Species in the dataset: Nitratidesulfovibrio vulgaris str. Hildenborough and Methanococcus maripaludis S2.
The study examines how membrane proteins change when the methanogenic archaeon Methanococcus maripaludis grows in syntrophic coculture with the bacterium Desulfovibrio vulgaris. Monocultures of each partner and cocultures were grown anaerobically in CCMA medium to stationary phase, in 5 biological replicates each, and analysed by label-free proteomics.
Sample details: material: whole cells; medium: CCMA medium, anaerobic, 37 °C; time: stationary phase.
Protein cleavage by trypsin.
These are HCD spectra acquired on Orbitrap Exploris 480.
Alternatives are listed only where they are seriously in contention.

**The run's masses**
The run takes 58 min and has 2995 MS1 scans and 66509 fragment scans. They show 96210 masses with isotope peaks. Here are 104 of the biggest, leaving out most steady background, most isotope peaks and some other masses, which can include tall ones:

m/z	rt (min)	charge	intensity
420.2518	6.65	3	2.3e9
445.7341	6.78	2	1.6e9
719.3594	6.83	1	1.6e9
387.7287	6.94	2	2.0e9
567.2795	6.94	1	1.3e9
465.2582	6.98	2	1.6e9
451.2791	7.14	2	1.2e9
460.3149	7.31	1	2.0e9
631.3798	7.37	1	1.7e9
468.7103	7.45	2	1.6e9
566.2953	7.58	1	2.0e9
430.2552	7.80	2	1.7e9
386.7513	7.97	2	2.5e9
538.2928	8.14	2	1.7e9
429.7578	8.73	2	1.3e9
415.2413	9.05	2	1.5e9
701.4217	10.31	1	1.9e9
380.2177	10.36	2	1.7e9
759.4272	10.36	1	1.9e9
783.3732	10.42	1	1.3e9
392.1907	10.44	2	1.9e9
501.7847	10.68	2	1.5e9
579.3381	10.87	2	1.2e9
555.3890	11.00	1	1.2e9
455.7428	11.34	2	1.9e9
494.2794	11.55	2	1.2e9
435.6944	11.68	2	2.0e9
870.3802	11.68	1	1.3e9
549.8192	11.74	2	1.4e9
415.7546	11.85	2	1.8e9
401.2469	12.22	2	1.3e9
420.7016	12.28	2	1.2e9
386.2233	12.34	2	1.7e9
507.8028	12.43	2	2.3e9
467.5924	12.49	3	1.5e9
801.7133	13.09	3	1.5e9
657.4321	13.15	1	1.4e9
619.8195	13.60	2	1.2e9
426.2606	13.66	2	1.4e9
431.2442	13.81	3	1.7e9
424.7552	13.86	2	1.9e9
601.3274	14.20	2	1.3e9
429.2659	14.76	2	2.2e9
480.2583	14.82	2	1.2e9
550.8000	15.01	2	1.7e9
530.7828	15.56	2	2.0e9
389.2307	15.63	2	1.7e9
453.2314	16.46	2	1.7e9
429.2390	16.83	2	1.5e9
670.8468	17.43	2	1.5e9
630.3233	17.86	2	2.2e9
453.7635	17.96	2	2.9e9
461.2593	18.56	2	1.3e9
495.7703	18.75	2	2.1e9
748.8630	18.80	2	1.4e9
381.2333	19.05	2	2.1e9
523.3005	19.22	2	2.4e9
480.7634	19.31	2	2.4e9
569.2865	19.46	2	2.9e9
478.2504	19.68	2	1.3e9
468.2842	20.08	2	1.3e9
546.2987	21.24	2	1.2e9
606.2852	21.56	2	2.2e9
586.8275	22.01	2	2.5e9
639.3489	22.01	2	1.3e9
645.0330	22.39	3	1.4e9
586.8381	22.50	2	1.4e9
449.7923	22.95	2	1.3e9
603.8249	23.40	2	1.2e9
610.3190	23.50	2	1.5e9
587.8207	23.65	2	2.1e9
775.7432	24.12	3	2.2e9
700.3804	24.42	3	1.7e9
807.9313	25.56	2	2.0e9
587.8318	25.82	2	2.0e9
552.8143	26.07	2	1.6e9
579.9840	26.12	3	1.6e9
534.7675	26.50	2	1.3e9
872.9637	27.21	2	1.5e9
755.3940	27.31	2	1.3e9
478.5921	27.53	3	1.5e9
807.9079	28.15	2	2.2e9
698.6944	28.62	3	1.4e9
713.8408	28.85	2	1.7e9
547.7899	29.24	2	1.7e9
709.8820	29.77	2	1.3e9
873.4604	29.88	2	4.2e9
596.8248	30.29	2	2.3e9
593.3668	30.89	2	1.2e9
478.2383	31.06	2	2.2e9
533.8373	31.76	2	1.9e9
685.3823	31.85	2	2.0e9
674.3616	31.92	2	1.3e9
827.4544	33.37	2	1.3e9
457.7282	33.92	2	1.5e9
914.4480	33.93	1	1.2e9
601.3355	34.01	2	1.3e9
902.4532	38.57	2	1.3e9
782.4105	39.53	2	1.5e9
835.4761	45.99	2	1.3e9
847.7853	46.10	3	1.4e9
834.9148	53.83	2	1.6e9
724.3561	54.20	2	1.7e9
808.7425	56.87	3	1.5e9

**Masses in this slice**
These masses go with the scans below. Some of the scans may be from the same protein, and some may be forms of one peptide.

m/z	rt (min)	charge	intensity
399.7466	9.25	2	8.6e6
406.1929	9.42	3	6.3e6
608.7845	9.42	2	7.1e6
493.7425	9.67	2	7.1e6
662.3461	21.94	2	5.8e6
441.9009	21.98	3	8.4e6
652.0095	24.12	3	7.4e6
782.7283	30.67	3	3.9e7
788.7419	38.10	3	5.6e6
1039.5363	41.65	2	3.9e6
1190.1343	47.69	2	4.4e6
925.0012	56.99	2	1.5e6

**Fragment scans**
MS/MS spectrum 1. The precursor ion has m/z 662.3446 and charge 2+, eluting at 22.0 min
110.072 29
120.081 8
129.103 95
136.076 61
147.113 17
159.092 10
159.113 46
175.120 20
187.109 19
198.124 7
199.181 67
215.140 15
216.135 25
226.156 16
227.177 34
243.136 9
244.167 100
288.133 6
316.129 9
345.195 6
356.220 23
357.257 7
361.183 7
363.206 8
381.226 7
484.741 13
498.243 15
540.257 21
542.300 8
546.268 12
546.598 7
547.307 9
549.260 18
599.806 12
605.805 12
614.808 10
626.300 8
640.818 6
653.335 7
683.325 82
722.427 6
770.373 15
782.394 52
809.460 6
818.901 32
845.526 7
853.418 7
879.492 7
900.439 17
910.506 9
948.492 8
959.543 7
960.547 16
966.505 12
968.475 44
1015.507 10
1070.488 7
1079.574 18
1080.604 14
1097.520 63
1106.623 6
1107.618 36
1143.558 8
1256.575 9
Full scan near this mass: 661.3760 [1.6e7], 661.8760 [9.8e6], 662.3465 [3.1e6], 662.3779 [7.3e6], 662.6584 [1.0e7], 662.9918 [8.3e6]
Peaks accounted for: imm(H) = 110.072, imm(W) = 159.092, y1 = 175.120, a2 = 199.181, internal IE-CO = 215.140, b2 = 227.177, internal IE = 243.136, internal EW-CO = 288.133, internal EW = 316.129, b3 = 356.220, y3 = 361.183, y8++ = 484.741, y4 = 498.243, y9-H2O++ = 540.257, b4 = 542.300, y9++ = 549.260, y10++ = 605.805, y5 = 626.300, precursor-H2O++ = 653.335, y6 = 683.325, y7 = 782.394, y8 = 968.475, y9 = 1097.520
Ranked matches:
1) LIEWVGQHADR	firm
From: Transcription-repair-coupling factor (mfd, Q72AT7, Nitratidesulfovibrio vulgaris)

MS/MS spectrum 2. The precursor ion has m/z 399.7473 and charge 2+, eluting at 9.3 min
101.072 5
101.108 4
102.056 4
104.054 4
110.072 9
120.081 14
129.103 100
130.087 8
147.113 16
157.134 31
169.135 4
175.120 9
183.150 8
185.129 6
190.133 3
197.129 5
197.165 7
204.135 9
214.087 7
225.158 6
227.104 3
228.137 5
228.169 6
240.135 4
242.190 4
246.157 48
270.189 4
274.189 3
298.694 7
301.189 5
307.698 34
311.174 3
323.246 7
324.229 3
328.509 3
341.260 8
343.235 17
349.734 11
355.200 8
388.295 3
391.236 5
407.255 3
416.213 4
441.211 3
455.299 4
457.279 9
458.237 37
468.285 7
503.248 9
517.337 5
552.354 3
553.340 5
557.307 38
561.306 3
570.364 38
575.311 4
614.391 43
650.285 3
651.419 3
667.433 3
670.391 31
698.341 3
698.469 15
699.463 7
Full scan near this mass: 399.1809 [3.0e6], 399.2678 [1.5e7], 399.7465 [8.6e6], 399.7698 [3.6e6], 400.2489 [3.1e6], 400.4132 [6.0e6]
Peaks accounted for: a1 = 101.108, y1 = 175.120, b2-NH3 = 225.158, b2 = 242.190, y2 = 246.157, b3-H2O = 323.246, b3-NH3 = 324.229, b3 = 341.260, precursor-NH3++ = 391.236, y4-NH3 = 441.211, y4 = 458.237, b5 = 553.340, y5 = 557.307, y6 = 670.391
Ranked matches:
1) KLVPDAR	firm
From: Transcription-repair-coupling factor (mfd, Q72AT7, Nitratidesulfovibrio vulgaris)

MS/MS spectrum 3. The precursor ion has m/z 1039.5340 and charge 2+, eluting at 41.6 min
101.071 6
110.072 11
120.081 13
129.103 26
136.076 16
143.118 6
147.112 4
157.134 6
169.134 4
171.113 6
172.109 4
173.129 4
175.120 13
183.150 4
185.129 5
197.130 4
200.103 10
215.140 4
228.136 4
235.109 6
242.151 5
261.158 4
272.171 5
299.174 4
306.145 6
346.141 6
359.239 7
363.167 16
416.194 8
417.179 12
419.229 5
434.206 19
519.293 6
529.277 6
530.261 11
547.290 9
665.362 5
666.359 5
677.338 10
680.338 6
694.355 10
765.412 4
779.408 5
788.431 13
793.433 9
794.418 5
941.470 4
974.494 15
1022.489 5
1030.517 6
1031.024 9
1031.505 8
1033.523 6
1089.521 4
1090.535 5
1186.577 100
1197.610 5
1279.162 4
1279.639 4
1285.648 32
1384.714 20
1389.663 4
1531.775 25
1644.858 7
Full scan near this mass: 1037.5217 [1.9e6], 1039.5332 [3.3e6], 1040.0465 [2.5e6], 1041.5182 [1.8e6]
Peaks accounted for: a1 = 101.071, imm(F) = 120.081, imm(Y) = 136.076, internal AI-CO = 157.134, internal VP-CO = 169.134, a2 = 172.109, y1 = 175.120, internal AI = 185.129, internal VP = 197.130, b2 = 200.103, internal NL = 228.136, internal AY = 235.109, internal IF = 261.158, internal AYA = 306.145, b3-NH3 = 346.141, y3 = 359.239, b3 = 363.167, b4-H2O = 416.194, b4-NH3 = 417.179, internal AYAI = 419.229, b4 = 434.206, a5 = 519.293, b5-H2O = 529.277, b5-NH3 = 530.261, b5 = 547.290, a6 = 666.359, b6-NH3 = 677.338, b6 = 694.355, y7 = 788.431, b7 = 793.433, y9 = 974.494, precursor-H2O++ = 1030.517, precursor-NH3++ = 1031.024, y10 = 1089.521, y11 = 1186.577, y12 = 1285.648, y13 = 1384.714, y14 = 1531.775, y15 = 1644.858
Ranked matches:
1) QAYAIFVVPDADNLSDIAR	firm
From: Transcription-repair-coupling factor (mfd, Q72AT7, Nitratidesulfovibrio vulgaris)

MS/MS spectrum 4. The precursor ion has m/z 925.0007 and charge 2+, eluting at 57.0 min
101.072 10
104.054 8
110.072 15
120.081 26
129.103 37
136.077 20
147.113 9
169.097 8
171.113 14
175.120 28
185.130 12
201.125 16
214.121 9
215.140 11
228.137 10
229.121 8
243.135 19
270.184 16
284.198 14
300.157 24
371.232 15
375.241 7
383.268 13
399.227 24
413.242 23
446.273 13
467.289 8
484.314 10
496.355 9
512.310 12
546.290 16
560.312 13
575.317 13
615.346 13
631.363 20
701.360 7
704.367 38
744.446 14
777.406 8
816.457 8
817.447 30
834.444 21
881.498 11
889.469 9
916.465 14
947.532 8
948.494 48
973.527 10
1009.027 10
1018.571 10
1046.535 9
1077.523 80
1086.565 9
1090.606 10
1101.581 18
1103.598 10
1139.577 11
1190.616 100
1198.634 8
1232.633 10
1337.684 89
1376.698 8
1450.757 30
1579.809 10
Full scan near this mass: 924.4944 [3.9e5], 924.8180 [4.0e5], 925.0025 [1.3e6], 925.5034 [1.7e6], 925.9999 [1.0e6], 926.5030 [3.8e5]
Peaks accounted for: imm(M) = 104.054, imm(F) = 120.081, a2 = 129.103, internal GL = 171.113, y1 = 175.120, internal VT = 201.125, internal LE-CO = 215.140, internal LE = 243.135, b3 = 270.184, internal GLE = 300.157, a4 = 371.232, y3 = 375.241, b4 = 399.227, internal GLEL = 413.242, y4 = 446.273, a5 = 484.314, b5 = 512.310, y5 = 575.317, y6 = 704.367, y7 = 817.447, y8 = 948.494, y9 = 1077.523, y10 = 1190.616, y11 = 1337.684, y12 = 1450.757, y13 = 1579.809
Ranked matches:
1) VGLELFLEMLEEAVTR	firm
From: Transcription-repair-coupling factor (mfd, Q72AT7, Nitratidesulfovibrio vulgaris)

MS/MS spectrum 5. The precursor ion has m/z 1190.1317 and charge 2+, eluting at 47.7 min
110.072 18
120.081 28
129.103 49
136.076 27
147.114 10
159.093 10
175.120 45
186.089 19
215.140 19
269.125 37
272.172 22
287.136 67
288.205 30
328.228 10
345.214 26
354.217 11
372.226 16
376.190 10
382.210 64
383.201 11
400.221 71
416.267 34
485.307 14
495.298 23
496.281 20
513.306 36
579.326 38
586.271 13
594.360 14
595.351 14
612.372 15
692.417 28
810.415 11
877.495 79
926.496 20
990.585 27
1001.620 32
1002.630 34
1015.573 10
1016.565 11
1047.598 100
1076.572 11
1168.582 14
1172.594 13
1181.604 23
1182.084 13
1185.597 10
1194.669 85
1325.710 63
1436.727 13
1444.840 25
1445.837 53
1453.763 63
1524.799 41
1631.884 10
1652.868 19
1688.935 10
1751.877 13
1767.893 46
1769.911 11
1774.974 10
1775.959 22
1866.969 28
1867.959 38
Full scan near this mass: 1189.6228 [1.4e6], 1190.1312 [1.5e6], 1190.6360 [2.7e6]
Peaks accounted for: imm(F) = 120.081, imm(Y) = 136.076, y1 = 175.120, b2 = 186.089, internal TL = 215.140, b3-H2O = 269.125, b3 = 287.136, y2 = 288.205, a4 = 372.226, b4-H2O = 382.210, b4 = 400.221, y3 = 416.267, a5 = 485.307, b5-H2O = 495.298, b5-NH3 = 496.281, b5 = 513.306, y4 = 579.326, b6-H2O = 594.360, b6-NH3 = 595.351, b6 = 612.372, y5 = 692.417, y7 = 877.495, b9 = 926.496, y8 = 990.585, y9 = 1047.598, b11-NH3 = 1168.582, b11 = 1185.597, y10 = 1194.669, y11 = 1325.710, y12-NH3 = 1436.727, y12 = 1453.763, y13 = 1524.799, y14 = 1652.868, y15 = 1767.893, y16 = 1866.969, y16 isotope = 1867.959
Ranked matches:
1) ANTLIVDQAQMFGLGQLYQLR	firm
From: Transcription-repair-coupling factor (mfd, Q72AT7, Nitratidesulfovibrio vulgaris)

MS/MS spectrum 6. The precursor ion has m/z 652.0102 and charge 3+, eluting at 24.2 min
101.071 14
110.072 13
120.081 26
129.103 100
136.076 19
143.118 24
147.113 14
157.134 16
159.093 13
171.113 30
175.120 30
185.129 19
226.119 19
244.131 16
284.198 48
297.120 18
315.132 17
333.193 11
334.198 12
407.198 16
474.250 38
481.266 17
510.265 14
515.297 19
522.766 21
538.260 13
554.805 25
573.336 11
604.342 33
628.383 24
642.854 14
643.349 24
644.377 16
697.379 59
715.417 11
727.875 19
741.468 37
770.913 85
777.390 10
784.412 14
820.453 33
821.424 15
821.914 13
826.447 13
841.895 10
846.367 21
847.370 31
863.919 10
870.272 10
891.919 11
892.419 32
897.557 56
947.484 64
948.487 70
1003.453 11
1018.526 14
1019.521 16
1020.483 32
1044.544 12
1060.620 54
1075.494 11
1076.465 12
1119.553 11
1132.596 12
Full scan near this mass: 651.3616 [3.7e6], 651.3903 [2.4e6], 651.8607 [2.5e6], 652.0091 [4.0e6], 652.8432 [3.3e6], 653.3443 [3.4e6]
Peaks accounted for: imm(Q) = 101.071, imm(H) = 110.072, imm(F) = 120.081, imm(W) = 159.093, y1 = 175.120, b3-H2O = 297.120, b3 = 315.132, y9++ = 554.805, y10++ = 604.342, y11++ = 697.379, y12++ = 770.913, y13++ = 820.453
Ranked matches:
1) EGQVFWVHNRVQGLER	good
From: Transcription-repair-coupling factor (mfd, Q72AT7, Nitratidesulfovibrio vulgaris)

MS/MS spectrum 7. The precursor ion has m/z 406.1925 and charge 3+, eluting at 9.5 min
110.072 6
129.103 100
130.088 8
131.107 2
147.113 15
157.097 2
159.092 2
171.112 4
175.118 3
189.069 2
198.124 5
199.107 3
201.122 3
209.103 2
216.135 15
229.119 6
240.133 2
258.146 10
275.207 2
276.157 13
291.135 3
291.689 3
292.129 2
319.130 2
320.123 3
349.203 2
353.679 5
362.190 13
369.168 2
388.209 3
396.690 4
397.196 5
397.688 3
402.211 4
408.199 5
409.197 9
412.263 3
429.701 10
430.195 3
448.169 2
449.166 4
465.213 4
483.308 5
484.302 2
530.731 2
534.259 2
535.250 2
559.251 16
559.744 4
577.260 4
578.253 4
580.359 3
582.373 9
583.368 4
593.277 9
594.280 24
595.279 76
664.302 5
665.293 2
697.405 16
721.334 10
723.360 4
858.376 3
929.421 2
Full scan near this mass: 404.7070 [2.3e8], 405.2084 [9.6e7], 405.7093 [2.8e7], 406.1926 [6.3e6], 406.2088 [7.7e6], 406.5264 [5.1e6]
Peaks accounted for: imm(H) = 110.072, a2 = 129.103, b2 = 157.097, y1 = 175.118, y7++ = 429.701, y8++ = 465.213, y9++ = 530.731, b6-H2O = 535.250, y10++ = 559.251, y5 = 664.302, y6 = 721.334, y7 = 858.376, y8 = 929.421
Ranked matches:
1) VGMAHGQMTER	firm
From: Transcription-repair-coupling factor (mfd, Q72AT7, Nitratidesulfovibrio vulgaris)

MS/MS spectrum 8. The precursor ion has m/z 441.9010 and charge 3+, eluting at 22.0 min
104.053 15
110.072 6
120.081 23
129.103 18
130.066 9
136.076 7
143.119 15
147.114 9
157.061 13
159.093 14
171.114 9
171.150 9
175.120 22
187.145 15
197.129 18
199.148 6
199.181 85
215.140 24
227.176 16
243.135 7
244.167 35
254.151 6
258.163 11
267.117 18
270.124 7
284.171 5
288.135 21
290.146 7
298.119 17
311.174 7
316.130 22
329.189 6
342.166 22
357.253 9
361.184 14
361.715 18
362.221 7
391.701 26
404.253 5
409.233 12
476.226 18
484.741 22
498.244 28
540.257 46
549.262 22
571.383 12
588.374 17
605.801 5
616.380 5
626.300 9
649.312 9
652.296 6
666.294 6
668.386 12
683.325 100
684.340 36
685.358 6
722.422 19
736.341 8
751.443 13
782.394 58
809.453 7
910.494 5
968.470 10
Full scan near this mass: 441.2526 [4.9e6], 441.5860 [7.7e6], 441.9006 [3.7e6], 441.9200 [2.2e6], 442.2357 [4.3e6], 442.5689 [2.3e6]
The same neutral mass as scan 1, at another charge and at about the same time. Shared peaks include scan 1's y4, y5, y6, y7, y8, y8++, y9++ and y10++.
Peaks accounted for: imm(H) = 110.072, imm(W) = 159.093, y1 = 175.120, a2 = 199.181, internal IE-CO = 215.140, b2 = 227.176, internal IE = 243.135, internal EW-CO = 288.135, y2 = 290.146, internal EW-H2O = 298.119, internal EW = 316.130, y6++ = 342.166, y3 = 361.184, y7++ = 391.701, y8-NH3++ = 476.226, y8++ = 484.741, y4 = 498.244, y9-H2O++ = 540.257, y9++ = 549.262, y10++ = 605.801, y5 = 626.300, y6-NH3 = 666.294, y6 = 683.325, y7 = 782.394, y8 = 968.470
Ranked matches:
1) LIEWVGQHADR	firm
From: Transcription-repair-coupling factor (mfd, Q72AT7, Nitratidesulfovibrio vulgaris)

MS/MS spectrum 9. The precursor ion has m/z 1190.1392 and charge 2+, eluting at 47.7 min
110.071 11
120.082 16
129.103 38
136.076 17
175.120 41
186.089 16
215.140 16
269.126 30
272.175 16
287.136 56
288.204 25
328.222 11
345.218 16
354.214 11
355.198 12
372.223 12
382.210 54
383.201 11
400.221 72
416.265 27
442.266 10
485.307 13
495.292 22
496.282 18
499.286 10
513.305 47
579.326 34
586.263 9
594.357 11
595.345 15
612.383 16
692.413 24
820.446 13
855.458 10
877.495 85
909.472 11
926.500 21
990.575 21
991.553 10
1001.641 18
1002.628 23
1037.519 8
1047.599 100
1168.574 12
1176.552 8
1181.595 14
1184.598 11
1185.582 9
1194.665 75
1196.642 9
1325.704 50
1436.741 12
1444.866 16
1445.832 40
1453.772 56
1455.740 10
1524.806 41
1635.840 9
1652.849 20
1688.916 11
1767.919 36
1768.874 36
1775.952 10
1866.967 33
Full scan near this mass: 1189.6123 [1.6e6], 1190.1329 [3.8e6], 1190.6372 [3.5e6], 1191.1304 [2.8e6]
Same precursor as scan 5 and at about the same time. Shared peaks include that scan's y9, y10, y11, y12, y13, y14, y15 and y16.
Peaks accounted for: imm(F) = 120.082, imm(Y) = 136.076, y1 = 175.120, b2 = 186.089, internal TL = 215.140, b3-H2O = 269.126, b3 = 287.136, y2 = 288.204, internal TLI = 328.222, a4 = 372.223, b4-H2O = 382.210, b4 = 400.221, y3 = 416.265, internal NTLI = 442.266, a5 = 485.307, b5-H2O = 495.292, b5-NH3 = 496.282, b5 = 513.305, y4 = 579.326, b6-H2O = 594.357, b6-NH3 = 595.345, b6 = 612.383, y5 = 692.413, b8 = 855.458, y7 = 877.495, b9-NH3 = 909.472, b9 = 926.500, y8 = 990.575, b10-NH3 = 1037.519, y9 = 1047.599, b11-NH3 = 1168.574, b11 = 1185.582, y10 = 1194.665, y11 = 1325.704, y12-NH3 = 1436.741, y12 = 1453.772, y13 = 1524.806, y14-NH3 = 1635.840, y14 = 1652.849, y15 = 1767.919, y16 = 1866.967
Ranked matches:
1) ANTLIVDQAQMFGLGQLYQLR	firm
From: Transcription-repair-coupling factor (mfd, Q72AT7, Nitratidesulfovibrio vulgaris)

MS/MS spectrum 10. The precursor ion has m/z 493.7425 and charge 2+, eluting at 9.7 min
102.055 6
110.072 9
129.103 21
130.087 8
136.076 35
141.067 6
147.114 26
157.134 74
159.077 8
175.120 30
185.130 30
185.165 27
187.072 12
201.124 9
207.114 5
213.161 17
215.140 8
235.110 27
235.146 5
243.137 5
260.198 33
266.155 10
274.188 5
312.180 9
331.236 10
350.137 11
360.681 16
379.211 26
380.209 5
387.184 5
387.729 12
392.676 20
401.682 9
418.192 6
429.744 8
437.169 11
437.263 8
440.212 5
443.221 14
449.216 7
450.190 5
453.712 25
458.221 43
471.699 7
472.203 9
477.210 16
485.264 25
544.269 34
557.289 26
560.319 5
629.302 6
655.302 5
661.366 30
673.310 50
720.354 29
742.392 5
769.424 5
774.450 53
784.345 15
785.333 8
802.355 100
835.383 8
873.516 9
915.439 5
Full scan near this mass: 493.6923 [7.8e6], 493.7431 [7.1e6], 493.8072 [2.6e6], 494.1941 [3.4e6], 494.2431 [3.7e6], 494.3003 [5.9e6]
Peaks accounted for: imm(E) = 102.055, imm(H) = 110.072, a2 = 157.134, y1 = 175.120, b2 = 185.130, internal LE-CO = 215.140, internal LE = 243.137, y2 = 312.180, y6-H2O++ = 392.676, y6++ = 401.682, b4 = 443.221, y7-H2O++ = 449.216, y7++ = 458.221, b5 = 544.269, y5-H2O = 655.302, y5 = 673.310, y6-H2O = 784.345, y6-NH3 = 785.333, y6 = 802.355, y7 = 915.439
Ranked matches:
1) ALEETMHR	firm
From: Transcription-repair-coupling factor (mfd, Q72AT7, Nitratidesulfovibrio vulgaris)

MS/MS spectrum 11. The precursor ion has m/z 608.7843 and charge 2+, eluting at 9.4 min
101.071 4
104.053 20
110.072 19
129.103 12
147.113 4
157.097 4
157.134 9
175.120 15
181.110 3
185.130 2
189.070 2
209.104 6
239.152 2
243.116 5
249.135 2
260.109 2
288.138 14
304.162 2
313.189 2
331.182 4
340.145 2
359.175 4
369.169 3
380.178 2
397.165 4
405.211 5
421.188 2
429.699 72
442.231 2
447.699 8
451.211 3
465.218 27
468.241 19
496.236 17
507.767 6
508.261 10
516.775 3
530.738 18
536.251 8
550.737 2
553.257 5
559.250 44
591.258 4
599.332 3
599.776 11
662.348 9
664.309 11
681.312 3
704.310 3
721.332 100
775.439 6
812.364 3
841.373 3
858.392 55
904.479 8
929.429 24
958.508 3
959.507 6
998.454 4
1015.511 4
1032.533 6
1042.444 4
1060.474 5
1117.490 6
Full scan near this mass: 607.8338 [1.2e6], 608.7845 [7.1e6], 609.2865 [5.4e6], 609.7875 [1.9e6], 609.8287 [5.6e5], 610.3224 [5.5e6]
Same neutral mass as scan 7, in a different charge state and at about the same time. Recurring here: scan 7's y5, y6, y7, y7++, y8, y8++, y9++ and y10++.
Peaks accounted for: imm(Q) = 101.071, imm(M) = 104.053, imm(H) = 110.072, a2 = 129.103, b2 = 157.097, y1 = 175.120, internal AH-CO = 181.110, internal GM = 189.070, internal AH = 209.104, internal QM = 260.109, b3 = 288.138, y2 = 304.162, a4 = 331.182, internal MAH = 340.145, b4 = 359.175, internal GMAH = 397.165, y3 = 405.211, y7-NH3++ = 421.188, y7++ = 429.699, y8++ = 465.218, a5 = 468.241, b5 = 496.236, y9++ = 530.738, y4 = 536.251, y10-NH3++ = 550.737, b6 = 553.257, y10++ = 559.250, precursor-H2O++ = 599.776, y5 = 664.309, b7 = 681.312, y6-NH3 = 704.310, y6 = 721.332, b8 = 812.364, y7 = 858.392, y8 = 929.429, b10 = 1042.444, y9 = 1060.474, y10 = 1117.490
Ranked matches:
1) VGMAHGQMTER	firm
From: Transcription-repair-coupling factor (mfd, Q72AT7, Nitratidesulfovibrio vulgaris)

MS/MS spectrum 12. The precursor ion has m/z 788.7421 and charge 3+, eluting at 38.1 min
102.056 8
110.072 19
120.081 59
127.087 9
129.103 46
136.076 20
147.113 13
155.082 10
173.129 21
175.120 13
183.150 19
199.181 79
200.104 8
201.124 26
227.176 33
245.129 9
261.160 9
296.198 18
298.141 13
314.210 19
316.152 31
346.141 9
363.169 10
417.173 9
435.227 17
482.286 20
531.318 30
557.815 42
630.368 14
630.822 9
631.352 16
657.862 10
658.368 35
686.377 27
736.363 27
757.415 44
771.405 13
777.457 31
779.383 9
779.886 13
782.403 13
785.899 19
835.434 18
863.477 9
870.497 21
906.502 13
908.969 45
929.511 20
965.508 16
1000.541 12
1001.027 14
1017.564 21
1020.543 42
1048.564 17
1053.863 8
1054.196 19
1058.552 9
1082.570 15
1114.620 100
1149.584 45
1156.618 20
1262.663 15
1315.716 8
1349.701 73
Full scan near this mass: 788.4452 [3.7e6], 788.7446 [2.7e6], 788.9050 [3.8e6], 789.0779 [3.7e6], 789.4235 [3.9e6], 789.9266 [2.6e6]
Peaks accounted for: imm(E) = 102.056, imm(F) = 120.081, imm(Y) = 136.076, y1 = 175.120, b2 = 200.104, internal VVP = 296.198, internal LSD-H2O = 298.141, internal LSD = 316.152, b3-NH3 = 346.141, b3 = 363.169, y13++ = 736.363, precursor-H2O+++ = 782.403, y14++ = 785.899, y15++ = 835.434, y16++ = 908.969, y17++ = 965.508, y18++ = 1001.027, y19++ = 1082.570
Ranked matches:
1) QAYAIFVVPDADNLSDIARER isolated at M+1	good
From: Transcription-repair-coupling factor (mfd, Q72AT7, Nitratidesulfovibrio vulgaris)

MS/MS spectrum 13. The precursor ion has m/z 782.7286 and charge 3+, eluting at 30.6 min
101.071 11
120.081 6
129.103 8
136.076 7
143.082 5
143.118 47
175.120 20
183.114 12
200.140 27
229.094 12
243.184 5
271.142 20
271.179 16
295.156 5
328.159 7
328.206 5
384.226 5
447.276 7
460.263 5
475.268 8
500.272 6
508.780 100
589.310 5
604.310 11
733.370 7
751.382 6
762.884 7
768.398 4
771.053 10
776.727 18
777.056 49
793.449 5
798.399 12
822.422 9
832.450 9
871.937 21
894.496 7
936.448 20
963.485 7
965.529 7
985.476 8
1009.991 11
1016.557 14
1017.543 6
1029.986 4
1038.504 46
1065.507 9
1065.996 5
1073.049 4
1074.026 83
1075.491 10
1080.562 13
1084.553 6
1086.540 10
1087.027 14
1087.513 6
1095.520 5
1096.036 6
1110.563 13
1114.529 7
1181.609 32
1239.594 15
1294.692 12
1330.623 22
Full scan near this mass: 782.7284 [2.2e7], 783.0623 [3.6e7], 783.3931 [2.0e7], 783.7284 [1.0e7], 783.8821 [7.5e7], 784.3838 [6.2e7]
Peaks accounted for: none made
Ranked matches: not identified

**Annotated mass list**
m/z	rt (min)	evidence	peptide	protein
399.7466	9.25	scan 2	KLVPDAR	mfd
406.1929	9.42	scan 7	VGMAHGQMTER	mfd
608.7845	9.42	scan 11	VGMAHGQMTER	mfd
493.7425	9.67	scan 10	ALEETMHR	mfd
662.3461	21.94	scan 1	LIEWVGQHADR	mfd
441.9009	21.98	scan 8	LIEWVGQHADR	mfd
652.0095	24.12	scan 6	EGQVFWVHNRVQGLER	mfd
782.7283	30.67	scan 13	not assigned	-
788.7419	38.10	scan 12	QAYAIFVVPDADNLSDIARER isolated at M+1	mfd
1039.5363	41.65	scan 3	QAYAIFVVPDADNLSDIAR	mfd
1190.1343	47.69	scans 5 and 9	ANTLIVDQAQMFGLGQLYQLR	mfd
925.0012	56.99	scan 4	VGLELFLEMLEEAVTR	mfd

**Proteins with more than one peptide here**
- Scans 1, 2, 3, 4, 5, 6, 7, 8, 9, 10, 11 and 12: 9 peptides of Transcription-repair-coupling factor (mfd, Q72AT7, Nitratidesulfovibrio vulgaris). These scans cover residues 821-836, 843-868, 892-912, 921-941, 982-997 and 1108-1118 of its 1160 residues.